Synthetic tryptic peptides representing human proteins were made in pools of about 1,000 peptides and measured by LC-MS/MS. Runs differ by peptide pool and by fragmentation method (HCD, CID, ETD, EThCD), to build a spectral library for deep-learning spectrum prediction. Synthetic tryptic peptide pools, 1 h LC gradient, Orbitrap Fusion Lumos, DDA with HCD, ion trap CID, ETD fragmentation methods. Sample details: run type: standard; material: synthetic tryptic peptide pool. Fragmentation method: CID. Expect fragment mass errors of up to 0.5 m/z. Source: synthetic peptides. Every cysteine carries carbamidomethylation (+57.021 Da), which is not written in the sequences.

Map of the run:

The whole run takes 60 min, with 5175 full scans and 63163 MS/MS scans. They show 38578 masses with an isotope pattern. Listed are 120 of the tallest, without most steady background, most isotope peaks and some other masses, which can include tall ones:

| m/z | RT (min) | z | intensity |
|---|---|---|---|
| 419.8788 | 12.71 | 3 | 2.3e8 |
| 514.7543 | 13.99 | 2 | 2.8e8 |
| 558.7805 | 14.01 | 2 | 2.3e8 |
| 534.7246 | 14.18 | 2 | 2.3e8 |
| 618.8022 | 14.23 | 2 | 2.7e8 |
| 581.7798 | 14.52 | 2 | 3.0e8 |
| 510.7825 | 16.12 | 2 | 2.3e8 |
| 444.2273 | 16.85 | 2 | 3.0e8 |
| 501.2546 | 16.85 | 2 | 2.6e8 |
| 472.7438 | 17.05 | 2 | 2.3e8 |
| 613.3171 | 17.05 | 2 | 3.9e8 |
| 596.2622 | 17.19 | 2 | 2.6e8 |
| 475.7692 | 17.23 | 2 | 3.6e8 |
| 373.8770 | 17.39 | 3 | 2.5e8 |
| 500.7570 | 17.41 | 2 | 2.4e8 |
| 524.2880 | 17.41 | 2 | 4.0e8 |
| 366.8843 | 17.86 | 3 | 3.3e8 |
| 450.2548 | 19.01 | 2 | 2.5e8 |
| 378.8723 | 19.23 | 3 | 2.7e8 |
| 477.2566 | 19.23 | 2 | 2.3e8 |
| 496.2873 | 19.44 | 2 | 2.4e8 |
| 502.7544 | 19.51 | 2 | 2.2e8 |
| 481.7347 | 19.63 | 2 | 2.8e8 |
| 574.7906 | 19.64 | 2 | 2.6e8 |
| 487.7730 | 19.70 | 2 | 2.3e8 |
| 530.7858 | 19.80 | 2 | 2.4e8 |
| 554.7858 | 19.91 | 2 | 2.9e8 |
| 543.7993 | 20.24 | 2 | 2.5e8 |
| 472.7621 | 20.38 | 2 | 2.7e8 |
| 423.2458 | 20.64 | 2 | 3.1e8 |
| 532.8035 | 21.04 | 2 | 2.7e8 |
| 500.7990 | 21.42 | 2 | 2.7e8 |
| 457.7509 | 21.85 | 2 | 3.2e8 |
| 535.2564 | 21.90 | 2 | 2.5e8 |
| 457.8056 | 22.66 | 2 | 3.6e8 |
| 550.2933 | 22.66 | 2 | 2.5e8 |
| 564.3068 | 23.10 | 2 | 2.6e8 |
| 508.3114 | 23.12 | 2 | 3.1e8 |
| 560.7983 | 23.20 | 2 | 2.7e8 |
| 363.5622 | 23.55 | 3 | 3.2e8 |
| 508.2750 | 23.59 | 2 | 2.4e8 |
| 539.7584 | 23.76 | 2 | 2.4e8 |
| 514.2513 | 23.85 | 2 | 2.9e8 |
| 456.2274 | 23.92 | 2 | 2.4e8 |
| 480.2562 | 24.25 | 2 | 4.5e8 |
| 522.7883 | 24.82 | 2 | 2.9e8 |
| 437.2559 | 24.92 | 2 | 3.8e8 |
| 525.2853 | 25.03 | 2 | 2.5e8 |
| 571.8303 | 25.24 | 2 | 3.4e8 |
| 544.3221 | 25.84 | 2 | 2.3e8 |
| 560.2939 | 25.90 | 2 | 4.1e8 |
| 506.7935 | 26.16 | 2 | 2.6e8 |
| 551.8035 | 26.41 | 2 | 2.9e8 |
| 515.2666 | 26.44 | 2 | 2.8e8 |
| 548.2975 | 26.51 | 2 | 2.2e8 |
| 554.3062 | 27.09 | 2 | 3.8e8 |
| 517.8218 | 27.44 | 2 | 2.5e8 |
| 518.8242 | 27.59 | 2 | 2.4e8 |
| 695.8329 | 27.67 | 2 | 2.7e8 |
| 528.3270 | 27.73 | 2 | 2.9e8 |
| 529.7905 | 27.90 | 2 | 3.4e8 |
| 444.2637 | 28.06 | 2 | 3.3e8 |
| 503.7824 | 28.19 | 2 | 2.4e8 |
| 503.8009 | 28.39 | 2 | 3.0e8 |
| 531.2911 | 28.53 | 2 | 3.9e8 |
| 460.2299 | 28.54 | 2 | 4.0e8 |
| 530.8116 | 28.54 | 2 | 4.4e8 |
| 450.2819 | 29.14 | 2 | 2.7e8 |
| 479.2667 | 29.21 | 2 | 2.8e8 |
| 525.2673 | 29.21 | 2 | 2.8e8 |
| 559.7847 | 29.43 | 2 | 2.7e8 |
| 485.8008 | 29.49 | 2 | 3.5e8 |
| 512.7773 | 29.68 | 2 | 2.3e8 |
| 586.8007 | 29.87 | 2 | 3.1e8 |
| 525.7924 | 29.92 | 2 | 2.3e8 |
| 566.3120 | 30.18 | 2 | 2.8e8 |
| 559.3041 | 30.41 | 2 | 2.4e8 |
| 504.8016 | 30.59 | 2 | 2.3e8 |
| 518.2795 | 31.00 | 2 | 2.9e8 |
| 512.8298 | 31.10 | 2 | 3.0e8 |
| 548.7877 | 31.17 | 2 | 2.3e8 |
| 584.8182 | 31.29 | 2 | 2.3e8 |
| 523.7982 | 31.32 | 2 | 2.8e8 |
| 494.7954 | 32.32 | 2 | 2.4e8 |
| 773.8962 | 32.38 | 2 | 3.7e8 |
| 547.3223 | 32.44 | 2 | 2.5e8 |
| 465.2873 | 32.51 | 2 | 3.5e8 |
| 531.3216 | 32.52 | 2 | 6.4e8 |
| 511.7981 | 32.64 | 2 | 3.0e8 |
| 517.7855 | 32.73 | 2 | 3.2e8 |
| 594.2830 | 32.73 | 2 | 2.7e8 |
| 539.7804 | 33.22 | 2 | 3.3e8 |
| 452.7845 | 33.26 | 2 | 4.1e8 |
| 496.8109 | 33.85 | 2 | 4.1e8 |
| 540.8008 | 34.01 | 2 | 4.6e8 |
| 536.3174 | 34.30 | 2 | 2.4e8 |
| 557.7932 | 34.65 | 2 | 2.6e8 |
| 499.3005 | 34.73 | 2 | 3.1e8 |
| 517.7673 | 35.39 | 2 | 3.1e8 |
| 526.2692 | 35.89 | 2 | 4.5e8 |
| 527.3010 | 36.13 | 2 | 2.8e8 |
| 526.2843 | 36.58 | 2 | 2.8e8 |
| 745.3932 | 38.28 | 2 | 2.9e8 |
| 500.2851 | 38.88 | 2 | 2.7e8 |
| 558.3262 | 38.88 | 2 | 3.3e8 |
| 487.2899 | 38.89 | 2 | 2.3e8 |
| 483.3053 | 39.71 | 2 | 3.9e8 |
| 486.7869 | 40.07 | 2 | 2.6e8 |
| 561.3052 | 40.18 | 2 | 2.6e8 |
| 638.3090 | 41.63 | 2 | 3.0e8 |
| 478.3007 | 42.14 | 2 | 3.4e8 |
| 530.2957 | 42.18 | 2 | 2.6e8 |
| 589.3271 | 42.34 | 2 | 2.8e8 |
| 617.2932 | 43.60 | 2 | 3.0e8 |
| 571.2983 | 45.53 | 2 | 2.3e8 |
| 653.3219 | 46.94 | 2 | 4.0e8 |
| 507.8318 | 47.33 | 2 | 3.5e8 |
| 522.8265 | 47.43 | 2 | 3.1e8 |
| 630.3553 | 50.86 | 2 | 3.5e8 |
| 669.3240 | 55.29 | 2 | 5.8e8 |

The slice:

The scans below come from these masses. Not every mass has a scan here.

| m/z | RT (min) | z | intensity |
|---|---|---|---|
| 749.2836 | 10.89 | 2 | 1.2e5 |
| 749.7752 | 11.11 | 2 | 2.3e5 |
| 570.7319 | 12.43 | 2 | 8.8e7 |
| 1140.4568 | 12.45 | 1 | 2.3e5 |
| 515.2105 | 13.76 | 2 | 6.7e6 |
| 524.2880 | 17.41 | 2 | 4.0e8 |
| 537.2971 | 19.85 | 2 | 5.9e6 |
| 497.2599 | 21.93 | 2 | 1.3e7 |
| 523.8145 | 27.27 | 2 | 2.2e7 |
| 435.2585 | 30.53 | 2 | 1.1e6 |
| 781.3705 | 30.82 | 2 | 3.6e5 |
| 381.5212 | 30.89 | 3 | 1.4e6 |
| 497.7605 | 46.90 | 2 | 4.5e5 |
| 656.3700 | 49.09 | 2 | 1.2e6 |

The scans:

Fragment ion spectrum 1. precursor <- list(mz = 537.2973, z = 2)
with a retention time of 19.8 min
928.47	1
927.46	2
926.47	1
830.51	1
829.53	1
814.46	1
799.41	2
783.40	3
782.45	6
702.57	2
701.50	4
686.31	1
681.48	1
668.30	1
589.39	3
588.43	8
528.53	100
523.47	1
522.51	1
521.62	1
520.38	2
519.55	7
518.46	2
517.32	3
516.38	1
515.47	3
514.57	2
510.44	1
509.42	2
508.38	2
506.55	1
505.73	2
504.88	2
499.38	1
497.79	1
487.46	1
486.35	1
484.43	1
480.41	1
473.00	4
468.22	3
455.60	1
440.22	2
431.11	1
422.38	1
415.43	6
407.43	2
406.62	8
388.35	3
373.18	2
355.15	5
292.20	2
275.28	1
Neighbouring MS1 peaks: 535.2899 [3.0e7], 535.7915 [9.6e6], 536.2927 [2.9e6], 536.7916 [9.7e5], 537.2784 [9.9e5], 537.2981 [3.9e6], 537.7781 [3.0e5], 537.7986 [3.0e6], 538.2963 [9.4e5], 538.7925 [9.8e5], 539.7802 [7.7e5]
Fragment matches: none made
Suggested sequence: no peptide assigned

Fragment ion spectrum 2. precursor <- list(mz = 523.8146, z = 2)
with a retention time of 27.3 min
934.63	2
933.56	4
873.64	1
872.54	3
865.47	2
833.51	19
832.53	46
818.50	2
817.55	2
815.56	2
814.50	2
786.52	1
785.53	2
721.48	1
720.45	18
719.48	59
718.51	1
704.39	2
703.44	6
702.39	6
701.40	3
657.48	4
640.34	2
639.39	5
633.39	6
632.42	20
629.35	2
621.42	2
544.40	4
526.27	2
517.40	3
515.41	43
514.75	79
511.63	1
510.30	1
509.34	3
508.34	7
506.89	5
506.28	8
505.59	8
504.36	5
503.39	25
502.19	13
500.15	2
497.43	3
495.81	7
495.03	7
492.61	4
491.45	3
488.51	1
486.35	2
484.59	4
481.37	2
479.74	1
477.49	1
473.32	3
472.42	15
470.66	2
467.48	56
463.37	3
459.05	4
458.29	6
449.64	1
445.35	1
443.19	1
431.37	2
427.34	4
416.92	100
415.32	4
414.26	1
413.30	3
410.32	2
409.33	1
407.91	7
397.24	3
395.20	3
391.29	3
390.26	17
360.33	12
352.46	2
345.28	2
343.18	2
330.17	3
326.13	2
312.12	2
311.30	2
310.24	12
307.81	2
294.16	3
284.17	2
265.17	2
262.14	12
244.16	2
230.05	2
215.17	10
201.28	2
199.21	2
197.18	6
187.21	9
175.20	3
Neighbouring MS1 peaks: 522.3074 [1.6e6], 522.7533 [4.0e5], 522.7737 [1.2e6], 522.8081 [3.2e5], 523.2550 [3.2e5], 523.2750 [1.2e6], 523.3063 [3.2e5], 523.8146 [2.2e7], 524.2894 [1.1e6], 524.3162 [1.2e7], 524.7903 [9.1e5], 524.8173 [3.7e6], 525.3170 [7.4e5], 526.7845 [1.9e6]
Fragment matches: 175.20 y1+ +R, 262.14 y2+ +S, 390.26 y3+ +K, 503.39 y4+ +L, 632.42 y5+ +E, 719.48 y6+ +S, 360.33 y6++, 832.53 y7+ +L, 416.92 y7++, 933.56 y8+ +T, 467.48 y8++, 215.17 b2+ +LT, 415.32 b4+ +LS, 544.40 b5+ +E, 657.48 b6+ +L, 872.54 b8+ +KS, 486.35 y4-NH3+, 701.40 y6-H2O+, 702.39 y6-NH3+, 197.18 b2-H2O+, 310.24 b3-H2O+, 397.24 b4-H2O+, 639.39 b6-H2O+, 187.21 a2+, 514.75 precursor-H2O++, 391.29 y3+ iso1, 504.36 y4+ iso1, 633.39 y5+ iso1, 640.34 b6-H2O+ iso1, 720.45 y6+ iso1, 833.51 y7+ iso1, 873.64 b8+ iso1, 934.63 y8+ iso1
Suggested sequence: LTLSELKSR (0.99)

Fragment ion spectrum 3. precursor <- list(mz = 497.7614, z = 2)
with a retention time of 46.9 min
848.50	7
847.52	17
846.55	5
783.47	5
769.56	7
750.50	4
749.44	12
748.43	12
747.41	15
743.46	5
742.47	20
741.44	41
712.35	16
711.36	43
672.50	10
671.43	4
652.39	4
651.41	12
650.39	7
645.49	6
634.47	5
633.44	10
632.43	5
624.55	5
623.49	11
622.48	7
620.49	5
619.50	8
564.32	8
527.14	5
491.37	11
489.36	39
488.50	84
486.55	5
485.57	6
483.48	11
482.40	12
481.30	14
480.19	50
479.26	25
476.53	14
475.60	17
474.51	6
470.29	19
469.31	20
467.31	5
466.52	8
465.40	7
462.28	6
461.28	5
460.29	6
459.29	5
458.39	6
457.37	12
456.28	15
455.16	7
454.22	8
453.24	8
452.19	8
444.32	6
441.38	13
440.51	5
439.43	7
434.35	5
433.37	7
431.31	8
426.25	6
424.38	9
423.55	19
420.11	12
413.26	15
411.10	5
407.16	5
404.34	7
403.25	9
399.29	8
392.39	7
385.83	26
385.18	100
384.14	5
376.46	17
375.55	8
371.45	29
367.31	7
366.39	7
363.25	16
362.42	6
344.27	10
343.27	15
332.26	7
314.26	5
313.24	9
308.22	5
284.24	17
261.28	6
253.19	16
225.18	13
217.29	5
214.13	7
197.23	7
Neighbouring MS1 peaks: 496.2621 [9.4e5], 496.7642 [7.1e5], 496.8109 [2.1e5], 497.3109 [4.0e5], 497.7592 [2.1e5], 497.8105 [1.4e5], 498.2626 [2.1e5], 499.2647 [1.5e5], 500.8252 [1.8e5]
Fragment matches: none made
Suggested sequence: unassigned

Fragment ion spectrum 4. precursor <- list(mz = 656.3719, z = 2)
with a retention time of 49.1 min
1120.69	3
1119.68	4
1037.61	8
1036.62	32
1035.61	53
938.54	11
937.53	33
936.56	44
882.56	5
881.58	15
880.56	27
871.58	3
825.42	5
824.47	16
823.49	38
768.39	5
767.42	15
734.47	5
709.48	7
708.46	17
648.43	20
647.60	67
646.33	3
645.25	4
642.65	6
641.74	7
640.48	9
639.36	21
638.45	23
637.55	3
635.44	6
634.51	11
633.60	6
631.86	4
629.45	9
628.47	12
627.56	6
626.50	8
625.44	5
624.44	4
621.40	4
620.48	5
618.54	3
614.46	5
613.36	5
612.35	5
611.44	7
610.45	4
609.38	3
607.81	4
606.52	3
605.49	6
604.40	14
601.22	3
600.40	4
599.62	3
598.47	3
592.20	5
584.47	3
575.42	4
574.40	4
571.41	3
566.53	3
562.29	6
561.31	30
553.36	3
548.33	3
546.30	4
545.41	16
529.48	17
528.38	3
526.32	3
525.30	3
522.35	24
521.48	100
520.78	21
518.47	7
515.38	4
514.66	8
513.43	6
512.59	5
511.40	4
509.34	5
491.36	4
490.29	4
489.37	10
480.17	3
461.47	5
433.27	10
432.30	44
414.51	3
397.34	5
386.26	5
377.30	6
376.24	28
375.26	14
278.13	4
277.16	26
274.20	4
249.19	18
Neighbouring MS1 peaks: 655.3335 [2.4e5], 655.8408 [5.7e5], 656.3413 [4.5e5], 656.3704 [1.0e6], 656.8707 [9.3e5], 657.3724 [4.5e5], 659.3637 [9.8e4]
Fragment matches: 274.20 y2+ +VR, 375.26 y3+ +T, 432.30 y4+ +G, 545.41 y5+ +L, 708.46 y6+ +Y, 823.49 y7+ +D, 936.56 y8+ +L, 1035.61 y9+ +V, 277.16 b2+ +IY, 376.24 b3+ +V, 489.37 b4+ +L, 604.40 b5+ +D, 767.42 b6+ +Y, 880.56 b7+ +L, 528.38 y5-NH3+, 1119.68 b10-H2O+, 249.19 a2+, 647.60 precursor-H2O++, 377.30 b3+ iso1, 433.27 y4+ iso1, 490.29 b4+ iso1, 546.30 y5+ iso1, 605.49 b5+ iso1, 709.48 y6+ iso1, 768.39 b6+ iso1, 824.47 y7+ iso1, 881.58 b7+ iso1, 1036.62 y9+ iso1, 1120.69 b10-H2O+ iso1
Suggested sequence: IYVLDYLGTVR (0.99)

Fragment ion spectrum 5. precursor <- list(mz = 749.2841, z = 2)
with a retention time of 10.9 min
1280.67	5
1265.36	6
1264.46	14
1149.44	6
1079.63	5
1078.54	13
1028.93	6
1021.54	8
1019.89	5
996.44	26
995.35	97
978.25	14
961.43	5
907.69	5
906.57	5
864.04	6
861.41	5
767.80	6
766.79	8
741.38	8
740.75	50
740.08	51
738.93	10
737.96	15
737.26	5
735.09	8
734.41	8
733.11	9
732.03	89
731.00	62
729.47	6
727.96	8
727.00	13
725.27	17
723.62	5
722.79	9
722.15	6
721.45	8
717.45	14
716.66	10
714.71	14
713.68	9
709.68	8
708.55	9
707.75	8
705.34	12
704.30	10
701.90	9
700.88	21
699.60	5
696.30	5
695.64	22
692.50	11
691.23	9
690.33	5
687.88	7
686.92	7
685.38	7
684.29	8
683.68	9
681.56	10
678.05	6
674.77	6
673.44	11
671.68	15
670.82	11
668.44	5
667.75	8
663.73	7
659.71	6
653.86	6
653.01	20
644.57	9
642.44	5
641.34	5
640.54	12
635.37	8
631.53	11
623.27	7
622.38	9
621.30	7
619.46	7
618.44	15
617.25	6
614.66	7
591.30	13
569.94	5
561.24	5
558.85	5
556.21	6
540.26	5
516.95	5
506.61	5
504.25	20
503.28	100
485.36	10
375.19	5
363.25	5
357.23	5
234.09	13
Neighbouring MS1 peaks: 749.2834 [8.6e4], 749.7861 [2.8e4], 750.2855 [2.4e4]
Fragment matches: 234.09 y2+ +SK, 503.28 y5+ +PGD, 618.44 y6+ +D, 732.03 y7+ +N, 861.41 y8+ +E, 1021.54 y9+ +C, 1078.54 y10+ +G, 640.54 y12++ +SN, 995.35 b9+, 1149.44 b11+ +PG, 1264.46 b12+ +D, 485.36 y5-H2O+, 978.25 b9-NH3+, 740.08 precursor-H2O++, 504.25 y5+ iso1, 619.46 y6+ iso1, 733.11 y7+ iso1, 996.44 b9+ iso1, 1079.63 y10+ iso1, 1265.36 b12+ iso1
Suggested sequence: MSSNGCENDPGDSK (0.99)

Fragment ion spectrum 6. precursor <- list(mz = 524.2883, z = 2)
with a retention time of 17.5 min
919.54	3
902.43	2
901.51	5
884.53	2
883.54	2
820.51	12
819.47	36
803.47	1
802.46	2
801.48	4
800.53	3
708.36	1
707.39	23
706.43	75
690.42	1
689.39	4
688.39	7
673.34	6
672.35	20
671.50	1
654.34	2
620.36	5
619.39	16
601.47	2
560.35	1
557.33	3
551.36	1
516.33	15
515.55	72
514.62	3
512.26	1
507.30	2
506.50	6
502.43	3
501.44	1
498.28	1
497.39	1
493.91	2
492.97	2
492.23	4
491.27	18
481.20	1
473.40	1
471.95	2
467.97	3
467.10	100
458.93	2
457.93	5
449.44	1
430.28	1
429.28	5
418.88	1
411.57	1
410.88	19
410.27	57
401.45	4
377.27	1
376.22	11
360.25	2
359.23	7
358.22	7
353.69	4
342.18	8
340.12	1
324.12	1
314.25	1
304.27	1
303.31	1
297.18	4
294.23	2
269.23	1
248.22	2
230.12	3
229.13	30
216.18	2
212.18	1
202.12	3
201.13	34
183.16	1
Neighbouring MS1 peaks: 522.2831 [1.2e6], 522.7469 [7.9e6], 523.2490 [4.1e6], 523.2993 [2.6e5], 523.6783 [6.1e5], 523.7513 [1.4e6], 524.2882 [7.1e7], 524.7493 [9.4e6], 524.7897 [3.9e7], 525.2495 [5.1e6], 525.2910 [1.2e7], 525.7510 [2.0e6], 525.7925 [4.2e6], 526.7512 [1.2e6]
Fragment matches: 248.22 y2+ +TK, 376.22 y3+ +Q, 491.27 y4+ +D, 619.39 y5+ +K, 706.43 y6+ +S, 353.69 y6++, 819.47 y7+ +L, 410.27 y7++, 467.10 y8++ +L, 229.13 b2+ +DL, 342.18 b3+ +L, 429.28 b4+ +S, 557.33 b5+ +K, 672.35 b6+ +D, 800.53 b7+ +Q, 901.51 b8+ +T, 358.22 y3-H2O+, 688.39 y6-H2O+, 801.48 y7-H2O+, 654.34 b6-H2O+, 883.54 b8-H2O+, 201.13 a2+, 515.55 precursor-H2O++, 377.27 y3+ iso1, 430.28 b4+ iso1, 492.23 y4+ iso1, 620.36 y5+ iso1, 673.34 b6+ iso1, 707.39 y6+ iso1, 820.51 y7+ iso1, 902.43 b8+ iso1
Suggested sequence: DLLSKDQTK (0.99)

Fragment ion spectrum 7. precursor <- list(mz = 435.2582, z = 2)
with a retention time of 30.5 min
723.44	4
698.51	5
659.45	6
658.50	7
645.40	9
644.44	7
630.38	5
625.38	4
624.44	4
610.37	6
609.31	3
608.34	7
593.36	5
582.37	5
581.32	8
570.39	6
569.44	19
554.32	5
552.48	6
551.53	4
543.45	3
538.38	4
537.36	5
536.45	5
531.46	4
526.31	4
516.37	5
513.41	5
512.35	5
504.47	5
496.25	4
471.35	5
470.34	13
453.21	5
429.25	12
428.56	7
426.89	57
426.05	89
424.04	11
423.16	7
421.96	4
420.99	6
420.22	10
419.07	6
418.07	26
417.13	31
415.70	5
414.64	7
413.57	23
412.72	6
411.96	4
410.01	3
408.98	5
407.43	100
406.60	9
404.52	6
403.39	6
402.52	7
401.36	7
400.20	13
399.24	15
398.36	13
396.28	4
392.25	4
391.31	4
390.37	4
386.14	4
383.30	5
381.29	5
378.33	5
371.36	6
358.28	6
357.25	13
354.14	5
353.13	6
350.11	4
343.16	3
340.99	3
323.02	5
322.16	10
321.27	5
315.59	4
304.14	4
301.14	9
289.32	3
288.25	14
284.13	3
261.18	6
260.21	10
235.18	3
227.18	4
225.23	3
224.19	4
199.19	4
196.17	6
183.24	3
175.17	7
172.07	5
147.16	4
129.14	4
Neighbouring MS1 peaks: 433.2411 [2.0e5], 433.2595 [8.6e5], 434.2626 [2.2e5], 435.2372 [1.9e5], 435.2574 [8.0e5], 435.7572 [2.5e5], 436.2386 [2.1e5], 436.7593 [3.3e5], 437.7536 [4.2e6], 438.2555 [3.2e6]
Fragment matches: 147.16 y1+ +K, 260.21 y2+ +L, 357.25 y3+ +P, 470.34 y4+ +L, 569.44 y5+ +V, 698.51 y6+ +E, 172.07 b2+ +NG, 301.14 b3+ +E, 400.20 b4+ +V, 610.37 b6+ +LP, 723.44 b7+ +L, 129.14 y1-H2O+, 284.13 b3-NH3+, 496.25 b5-NH3+, 426.05 precursor-H2O++, 471.35 y4+ iso1, 570.39 y5+ iso1
Suggested sequence: NGEVLPLK (0.99)

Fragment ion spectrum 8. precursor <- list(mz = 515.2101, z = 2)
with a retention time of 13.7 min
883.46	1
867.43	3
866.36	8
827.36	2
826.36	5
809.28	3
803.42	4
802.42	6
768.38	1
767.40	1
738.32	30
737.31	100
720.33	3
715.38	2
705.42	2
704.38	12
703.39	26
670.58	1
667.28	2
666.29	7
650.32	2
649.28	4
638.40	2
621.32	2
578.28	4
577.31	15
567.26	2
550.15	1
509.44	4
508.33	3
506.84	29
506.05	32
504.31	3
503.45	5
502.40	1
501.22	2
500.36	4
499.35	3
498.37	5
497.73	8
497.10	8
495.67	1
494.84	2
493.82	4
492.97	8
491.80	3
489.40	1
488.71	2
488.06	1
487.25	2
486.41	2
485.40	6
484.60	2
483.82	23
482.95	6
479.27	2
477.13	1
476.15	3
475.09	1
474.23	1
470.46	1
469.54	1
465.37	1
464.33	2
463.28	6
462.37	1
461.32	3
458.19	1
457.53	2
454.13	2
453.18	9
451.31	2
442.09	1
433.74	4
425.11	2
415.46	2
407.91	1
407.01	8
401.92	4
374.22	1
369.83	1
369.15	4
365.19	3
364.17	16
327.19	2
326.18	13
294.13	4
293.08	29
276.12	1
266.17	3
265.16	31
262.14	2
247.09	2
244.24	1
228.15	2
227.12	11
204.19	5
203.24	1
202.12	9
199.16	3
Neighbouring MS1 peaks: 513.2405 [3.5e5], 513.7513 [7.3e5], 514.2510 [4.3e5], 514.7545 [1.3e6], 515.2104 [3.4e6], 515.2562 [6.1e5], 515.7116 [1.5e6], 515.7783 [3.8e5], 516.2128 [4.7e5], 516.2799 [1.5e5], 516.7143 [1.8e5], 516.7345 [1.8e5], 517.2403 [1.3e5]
Fragment matches: 204.19 y2+ +GK, 364.17 y3+ +C, 463.28 y4+ +V, 577.31 y5+ +N, 737.31 y6+ +C, 369.15 y6++, 866.36 y7+ +E, 433.74 y7++, 293.08 b2+ +YE, 453.18 b3+ +C, 567.26 b4+ +N, 666.29 b5+ +V, 826.36 b6+ +C, 720.33 y6-NH3+, 649.28 b5-NH3+, 809.28 b6-NH3+, 265.16 a2+, 506.05 precursor-H2O++, 365.19 y3+ iso1, 454.13 b3+ iso1, 464.33 y4+ iso1, 578.28 y5+ iso1, 650.32 b5-NH3+ iso1, 667.28 b5+ iso1, 738.32 y6+ iso1, 827.36 b6+ iso1, 867.43 y7+ iso1
Suggested sequence: YECNVCGK (0.99)

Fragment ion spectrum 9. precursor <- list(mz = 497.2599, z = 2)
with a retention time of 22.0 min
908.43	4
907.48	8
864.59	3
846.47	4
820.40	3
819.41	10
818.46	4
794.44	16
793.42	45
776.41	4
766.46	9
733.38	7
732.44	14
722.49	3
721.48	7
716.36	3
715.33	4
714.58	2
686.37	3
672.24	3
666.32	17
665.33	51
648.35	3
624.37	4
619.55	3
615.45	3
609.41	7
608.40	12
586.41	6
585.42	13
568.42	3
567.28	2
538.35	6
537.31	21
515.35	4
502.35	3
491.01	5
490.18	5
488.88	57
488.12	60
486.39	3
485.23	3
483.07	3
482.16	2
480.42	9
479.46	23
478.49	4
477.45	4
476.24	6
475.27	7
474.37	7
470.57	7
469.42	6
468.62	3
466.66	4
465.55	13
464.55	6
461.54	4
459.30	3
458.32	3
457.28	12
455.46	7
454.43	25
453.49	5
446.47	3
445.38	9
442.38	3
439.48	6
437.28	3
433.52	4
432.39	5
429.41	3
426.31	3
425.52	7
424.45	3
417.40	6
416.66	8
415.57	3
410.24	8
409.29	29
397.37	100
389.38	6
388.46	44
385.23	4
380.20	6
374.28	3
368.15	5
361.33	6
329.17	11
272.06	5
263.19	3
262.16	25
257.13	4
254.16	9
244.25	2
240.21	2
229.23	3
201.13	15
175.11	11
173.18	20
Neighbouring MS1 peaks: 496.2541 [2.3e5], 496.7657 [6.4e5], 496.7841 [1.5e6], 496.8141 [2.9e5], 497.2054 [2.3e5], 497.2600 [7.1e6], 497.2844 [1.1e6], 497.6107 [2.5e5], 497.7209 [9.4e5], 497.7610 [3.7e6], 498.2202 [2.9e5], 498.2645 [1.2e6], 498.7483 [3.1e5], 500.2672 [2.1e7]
Fragment matches: 175.11 y1+ +R, 262.16 y2+ +S, 409.29 y3+ +F, 537.31 y4+ +Q, 665.33 y5+ +Q, 793.42 y6+ +Q, 397.37 y6++, 201.13 b2+ +SL, 329.17 b3+ +Q, 457.28 b4+ +Q, 585.42 b5+ +Q, 732.44 b6+ +F, 819.41 b7+ +S, 648.35 y5-NH3+, 776.41 y6-NH3+, 388.46 y6-H2O++, 567.28 b5-H2O+, 715.33 b6-NH3+, 173.18 a2+, 488.12 precursor-H2O++, 410.24 y3+ iso1, 458.32 b4+ iso1, 538.35 y4+ iso1, 586.41 b5+ iso1, 666.32 y5+ iso1, 733.38 b6+ iso1, 794.44 y6+ iso1, 820.40 b7+ iso1
Suggested sequence: SLQQQFSR (0.99)

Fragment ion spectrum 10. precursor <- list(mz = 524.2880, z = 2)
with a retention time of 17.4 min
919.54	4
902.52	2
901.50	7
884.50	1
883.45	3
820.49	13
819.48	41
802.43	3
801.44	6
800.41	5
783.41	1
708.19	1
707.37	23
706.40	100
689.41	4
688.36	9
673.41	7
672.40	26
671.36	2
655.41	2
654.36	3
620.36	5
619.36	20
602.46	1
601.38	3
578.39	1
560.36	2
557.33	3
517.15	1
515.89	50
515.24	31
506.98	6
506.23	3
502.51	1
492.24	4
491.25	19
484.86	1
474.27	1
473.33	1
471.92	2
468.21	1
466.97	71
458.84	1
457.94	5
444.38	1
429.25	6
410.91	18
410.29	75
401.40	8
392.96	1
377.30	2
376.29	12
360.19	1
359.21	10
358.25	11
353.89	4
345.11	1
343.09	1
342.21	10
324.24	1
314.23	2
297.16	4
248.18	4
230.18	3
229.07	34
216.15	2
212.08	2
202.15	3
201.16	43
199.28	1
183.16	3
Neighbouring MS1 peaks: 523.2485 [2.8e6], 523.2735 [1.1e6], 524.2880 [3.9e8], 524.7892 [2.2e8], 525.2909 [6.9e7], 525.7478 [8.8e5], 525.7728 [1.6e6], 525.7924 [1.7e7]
Same precursor as scan 6 and at about the same time. The peaks in common include scan 6's y3+, y4+, y5+, y6+, y6++, y7+, y7++ and y8++.
Fragment matches: 248.18 y2+ +TK, 376.29 y3+ +Q, 491.25 y4+ +D, 619.36 y5+ +K, 706.40 y6+ +S, 353.89 y6++, 819.48 y7+ +L, 410.29 y7++, 466.97 y8++ +L, 229.07 b2+ +DL, 342.21 b3+ +L, 429.25 b4+ +S, 557.33 b5+ +K, 672.40 b6+ +D, 800.41 b7+ +Q, 901.50 b8+ +T, 358.25 y3-H2O+, 601.38 y5-H2O+, 688.36 y6-H2O+, 801.44 y7-H2O+, 654.36 b6-H2O+, 883.45 b8-H2O+, 201.16 a2+, 515.24 precursor-H2O++, 377.30 y3+ iso1, 492.24 y4+ iso1, 602.46 y5-H2O+ iso1, 620.36 y5+ iso1, 673.41 b6+ iso1, 707.37 y6+ iso1, 820.49 y7+ iso1, 902.52 b8+ iso1
Suggested sequence: DLLSKDQTK (0.99)

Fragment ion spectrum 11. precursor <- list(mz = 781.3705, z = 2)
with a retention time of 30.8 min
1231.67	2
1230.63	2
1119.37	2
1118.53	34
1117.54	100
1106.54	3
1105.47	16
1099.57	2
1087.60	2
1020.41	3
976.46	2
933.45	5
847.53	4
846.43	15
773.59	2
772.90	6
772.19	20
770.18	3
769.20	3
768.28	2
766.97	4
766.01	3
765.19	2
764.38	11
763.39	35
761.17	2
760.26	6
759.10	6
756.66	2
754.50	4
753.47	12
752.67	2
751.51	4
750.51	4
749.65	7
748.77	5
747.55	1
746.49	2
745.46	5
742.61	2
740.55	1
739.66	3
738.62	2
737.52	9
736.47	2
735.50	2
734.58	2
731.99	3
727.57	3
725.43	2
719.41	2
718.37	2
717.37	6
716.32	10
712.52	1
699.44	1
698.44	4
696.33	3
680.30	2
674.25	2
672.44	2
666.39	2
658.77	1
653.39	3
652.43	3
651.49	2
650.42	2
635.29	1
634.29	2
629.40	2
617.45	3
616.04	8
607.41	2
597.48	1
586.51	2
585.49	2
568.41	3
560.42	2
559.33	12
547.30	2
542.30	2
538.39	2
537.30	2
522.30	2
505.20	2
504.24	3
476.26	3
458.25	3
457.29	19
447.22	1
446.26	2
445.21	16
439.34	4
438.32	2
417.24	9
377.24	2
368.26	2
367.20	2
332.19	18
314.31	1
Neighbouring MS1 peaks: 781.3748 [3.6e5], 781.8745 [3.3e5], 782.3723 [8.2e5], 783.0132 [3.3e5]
Fragment matches: 457.29 y4+, 846.43 y7+ +PYE, 933.45 y8+ +S, 1020.41 y9+ +S, 1117.54 y10+ +P, 559.33 y10++, 1230.63 y11+ +I, 616.04 y11++, 680.30 y12++ +E, 332.19 b3+ +MAE, 445.21 b4+ +I, 629.40 b6+ +PS, 716.32 b7+ +S, 1105.47 b10+ +PYE, 439.34 y4-H2O+, 1099.57 y10-H2O+, 417.24 a4+, 772.19 precursor-H2O++, 446.26 b4+ iso1, 458.25 y4+ iso1, 717.37 b7+ iso1, 847.53 y7+ iso1, 1106.54 b10+ iso1, 1118.53 y10+ iso1, 1231.67 y11+ iso1
Suggested sequence: MAEIPSSPYEPGQR (0.99)

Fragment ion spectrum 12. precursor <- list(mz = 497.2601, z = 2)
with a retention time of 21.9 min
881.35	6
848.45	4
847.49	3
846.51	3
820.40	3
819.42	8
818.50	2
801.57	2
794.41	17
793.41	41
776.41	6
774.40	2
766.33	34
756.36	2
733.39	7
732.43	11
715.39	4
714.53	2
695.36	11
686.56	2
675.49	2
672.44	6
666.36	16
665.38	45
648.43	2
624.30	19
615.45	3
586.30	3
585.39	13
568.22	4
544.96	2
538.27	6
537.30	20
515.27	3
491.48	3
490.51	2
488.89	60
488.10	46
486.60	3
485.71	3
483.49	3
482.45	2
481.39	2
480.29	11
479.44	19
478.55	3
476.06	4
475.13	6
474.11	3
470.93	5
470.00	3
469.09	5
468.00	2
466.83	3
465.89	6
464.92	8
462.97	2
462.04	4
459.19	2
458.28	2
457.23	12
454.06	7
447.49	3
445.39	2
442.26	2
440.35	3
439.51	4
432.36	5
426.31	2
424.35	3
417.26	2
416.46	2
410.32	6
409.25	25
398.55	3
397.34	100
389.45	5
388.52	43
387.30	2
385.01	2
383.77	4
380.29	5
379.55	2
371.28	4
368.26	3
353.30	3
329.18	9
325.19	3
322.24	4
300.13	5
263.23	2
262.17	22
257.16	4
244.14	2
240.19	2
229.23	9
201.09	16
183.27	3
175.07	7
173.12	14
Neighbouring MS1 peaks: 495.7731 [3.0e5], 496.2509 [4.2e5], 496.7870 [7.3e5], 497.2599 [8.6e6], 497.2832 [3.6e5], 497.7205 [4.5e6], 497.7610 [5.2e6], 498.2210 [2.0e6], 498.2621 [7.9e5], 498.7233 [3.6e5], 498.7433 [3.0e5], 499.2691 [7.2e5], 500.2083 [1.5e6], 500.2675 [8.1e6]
Same precursor as scan 9 and at about the same time. Shared peaks include scan 9's b7+, y1+, y2+, y3+, y4+, y5+, y6+ and y6++.
Fragment matches: 175.07 y1+ +R, 262.17 y2+ +S, 409.25 y3+ +F, 537.30 y4+ +Q, 665.38 y5+ +Q, 793.41 y6+ +Q, 397.34 y6++, 201.09 b2+ +SL, 329.18 b3+ +Q, 457.23 b4+ +Q, 585.39 b5+ +Q, 732.43 b6+ +F, 819.42 b7+ +S, 244.14 y2-H2O+, 776.41 y6-NH3+, 715.39 b6-NH3+, 173.12 a2+, 488.10 precursor-H2O++, 410.32 y3+ iso1, 458.28 b4+ iso1, 538.27 y4+ iso1, 586.30 b5+ iso1, 666.36 y5+ iso1, 733.39 b6+ iso1, 794.41 y6+ iso1, 820.40 b7+ iso1
Suggested sequence: SLQQQFSR (0.99)

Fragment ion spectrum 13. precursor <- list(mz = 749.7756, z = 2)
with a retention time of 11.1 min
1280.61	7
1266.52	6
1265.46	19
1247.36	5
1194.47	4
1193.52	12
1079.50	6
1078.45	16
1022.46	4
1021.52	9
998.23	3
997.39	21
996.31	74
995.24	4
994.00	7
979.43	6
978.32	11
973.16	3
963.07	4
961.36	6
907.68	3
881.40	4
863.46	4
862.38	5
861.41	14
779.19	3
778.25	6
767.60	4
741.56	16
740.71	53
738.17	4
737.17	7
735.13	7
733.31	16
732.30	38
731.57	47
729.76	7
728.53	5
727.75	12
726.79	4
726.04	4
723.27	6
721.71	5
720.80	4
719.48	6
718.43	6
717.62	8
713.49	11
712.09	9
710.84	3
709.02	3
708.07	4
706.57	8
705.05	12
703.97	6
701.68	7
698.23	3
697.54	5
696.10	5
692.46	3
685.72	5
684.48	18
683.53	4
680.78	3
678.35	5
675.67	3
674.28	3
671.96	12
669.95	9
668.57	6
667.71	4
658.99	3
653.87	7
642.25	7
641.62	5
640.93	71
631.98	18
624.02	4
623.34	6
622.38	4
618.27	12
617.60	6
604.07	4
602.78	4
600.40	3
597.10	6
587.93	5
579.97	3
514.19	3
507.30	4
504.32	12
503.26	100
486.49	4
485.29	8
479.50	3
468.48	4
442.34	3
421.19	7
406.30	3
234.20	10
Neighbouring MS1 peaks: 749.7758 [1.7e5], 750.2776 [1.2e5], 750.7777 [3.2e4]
Against scan 5, the neutral mass is about 0.98 Da heavier. Recurring here: scan 5's y2+, y5+, y6+, y7+, y8+, y9+, y10+ and y12++.
Fragment matches: 234.20 y2+ +SK, 406.30 y4+ +GD, 503.26 y5+ +P, 618.27 y6+ +D, 732.30 y7+ +N, 861.41 y8+ +E, 1021.52 y9+ +C, 1078.45 y10+ +G, 1193.52 y11+ +N(+0.98), 1280.61 y12+ +S, 640.93 y12++, 684.48 y13++ +S, 421.19 b4+, 881.40 b8+, 996.31 b9+ +D, 1265.46 b12+ +PGD, 485.29 y5-H2O+, 600.40 y6-H2O+, 631.98 y12-H2O++, 978.32 b9-H2O+, 1247.36 b12-H2O+, 740.71 precursor-H2O++, 504.32 y5+ iso1, 733.31 y7+ iso1, 862.38 y8+ iso1, 997.39 b9+ iso1, 1022.46 y9+ iso1, 1079.50 y10+ iso1, 1194.47 y11+ iso1, 1266.52 b12+ iso1
Suggested sequence: MSSN(+0.98)GCENDPGDSK (0.99)

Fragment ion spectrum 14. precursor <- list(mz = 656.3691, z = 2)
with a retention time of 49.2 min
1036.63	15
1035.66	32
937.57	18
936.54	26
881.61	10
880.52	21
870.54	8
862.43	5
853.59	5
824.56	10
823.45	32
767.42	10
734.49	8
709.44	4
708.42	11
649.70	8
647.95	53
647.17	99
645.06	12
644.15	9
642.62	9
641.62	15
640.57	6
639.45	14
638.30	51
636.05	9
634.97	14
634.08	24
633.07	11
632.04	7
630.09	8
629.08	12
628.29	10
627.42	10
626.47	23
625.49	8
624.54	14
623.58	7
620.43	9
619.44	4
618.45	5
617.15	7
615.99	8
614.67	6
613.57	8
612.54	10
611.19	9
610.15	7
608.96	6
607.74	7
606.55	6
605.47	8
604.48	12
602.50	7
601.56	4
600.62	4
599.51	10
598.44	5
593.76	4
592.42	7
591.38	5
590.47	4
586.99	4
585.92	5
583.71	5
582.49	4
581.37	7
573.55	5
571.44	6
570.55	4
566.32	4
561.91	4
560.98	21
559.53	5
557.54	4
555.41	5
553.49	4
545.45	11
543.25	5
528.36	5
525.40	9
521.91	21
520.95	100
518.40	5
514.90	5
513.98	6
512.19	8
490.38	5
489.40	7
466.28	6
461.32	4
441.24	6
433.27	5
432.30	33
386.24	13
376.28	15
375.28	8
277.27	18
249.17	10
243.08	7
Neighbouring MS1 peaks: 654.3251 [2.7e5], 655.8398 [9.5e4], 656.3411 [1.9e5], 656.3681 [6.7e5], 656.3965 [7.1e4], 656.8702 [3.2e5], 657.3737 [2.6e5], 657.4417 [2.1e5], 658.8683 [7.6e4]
Same precursor as scan 4 and at about the same time. The peaks in common include that scan's b7+, y3+, y4+, y5+, y6+, y7+, y8+ and y9+.
Fragment matches: 375.28 y3+ +TVR, 432.30 y4+ +G, 545.45 y5+ +L, 708.42 y6+ +Y, 823.45 y7+ +D, 936.54 y8+ +L, 1035.66 y9+ +V, 277.27 b2+ +IY, 376.28 b3+ +V, 489.40 b4+ +L, 604.48 b5+ +D, 767.42 b6+ +Y, 880.52 b7+ +L, 528.36 y5-NH3+, 862.43 b7-H2O+, 249.17 a2+, 461.32 a4+, 647.17 precursor-H2O++, 433.27 y4+ iso1, 709.44 y6+ iso1, 824.56 y7+ iso1, 881.61 b7+ iso1, 1036.63 y9+ iso1
Suggested sequence: IYVLDYLGTVR (0.99)

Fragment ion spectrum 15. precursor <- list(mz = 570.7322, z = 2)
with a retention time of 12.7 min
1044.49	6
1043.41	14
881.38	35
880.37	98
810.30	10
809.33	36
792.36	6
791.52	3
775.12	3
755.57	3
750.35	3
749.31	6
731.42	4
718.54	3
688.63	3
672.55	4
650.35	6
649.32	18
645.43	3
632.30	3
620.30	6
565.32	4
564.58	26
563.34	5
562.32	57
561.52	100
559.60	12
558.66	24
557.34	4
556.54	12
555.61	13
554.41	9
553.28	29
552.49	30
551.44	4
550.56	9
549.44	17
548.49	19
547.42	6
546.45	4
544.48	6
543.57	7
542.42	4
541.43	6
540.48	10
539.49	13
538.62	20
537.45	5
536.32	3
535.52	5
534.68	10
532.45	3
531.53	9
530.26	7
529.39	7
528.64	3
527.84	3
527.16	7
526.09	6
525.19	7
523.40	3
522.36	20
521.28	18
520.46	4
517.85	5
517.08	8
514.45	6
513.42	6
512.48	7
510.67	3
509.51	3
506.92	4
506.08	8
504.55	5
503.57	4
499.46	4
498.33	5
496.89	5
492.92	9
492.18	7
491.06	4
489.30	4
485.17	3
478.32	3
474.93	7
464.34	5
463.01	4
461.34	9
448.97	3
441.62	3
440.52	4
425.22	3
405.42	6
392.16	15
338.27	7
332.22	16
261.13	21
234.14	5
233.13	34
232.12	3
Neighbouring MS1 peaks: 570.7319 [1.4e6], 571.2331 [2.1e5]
Fragment matches: 232.12 y2+ +GR, 392.16 y3+ +C, 521.28 y4+ +E, 649.32 y5+ +Q, 809.33 y6+ +C, 880.37 y7+ +A, 1043.41 y8+ +Y, 522.36 y8++, 261.13 b2+ +PY, 332.22 b3+ +A, 492.18 b4+ +C, 620.30 b5+ +Q, 749.31 b6+ +E, 632.30 y5-NH3+, 233.13 a2+, 561.52 precursor-H2O++, 650.35 y5+ iso1, 750.35 b6+ iso1, 810.30 y6+ iso1, 881.38 y7+ iso1, 1044.49 y8+ iso1
Suggested sequence: PYACQECGR (0.99)

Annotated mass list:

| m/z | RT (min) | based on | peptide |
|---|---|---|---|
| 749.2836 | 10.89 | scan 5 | MSSNGCENDPGDSK |
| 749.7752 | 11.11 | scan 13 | MSSN(+0.98)GCENDPGDSK |
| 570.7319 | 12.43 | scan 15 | PYACQECGR |
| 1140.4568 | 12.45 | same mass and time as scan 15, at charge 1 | PYACQECGR |
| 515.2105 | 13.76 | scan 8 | YECNVCGK |
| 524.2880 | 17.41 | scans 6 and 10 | DLLSKDQTK |
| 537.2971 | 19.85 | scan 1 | unassigned |
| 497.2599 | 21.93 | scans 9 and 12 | SLQQQFSR |
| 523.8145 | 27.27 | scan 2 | LTLSELKSR |
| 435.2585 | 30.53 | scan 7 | NGEVLPLK |
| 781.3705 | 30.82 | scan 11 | MAEIPSSPYEPGQR |
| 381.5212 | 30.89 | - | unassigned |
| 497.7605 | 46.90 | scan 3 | unassigned |
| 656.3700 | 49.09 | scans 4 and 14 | IYVLDYLGTVR |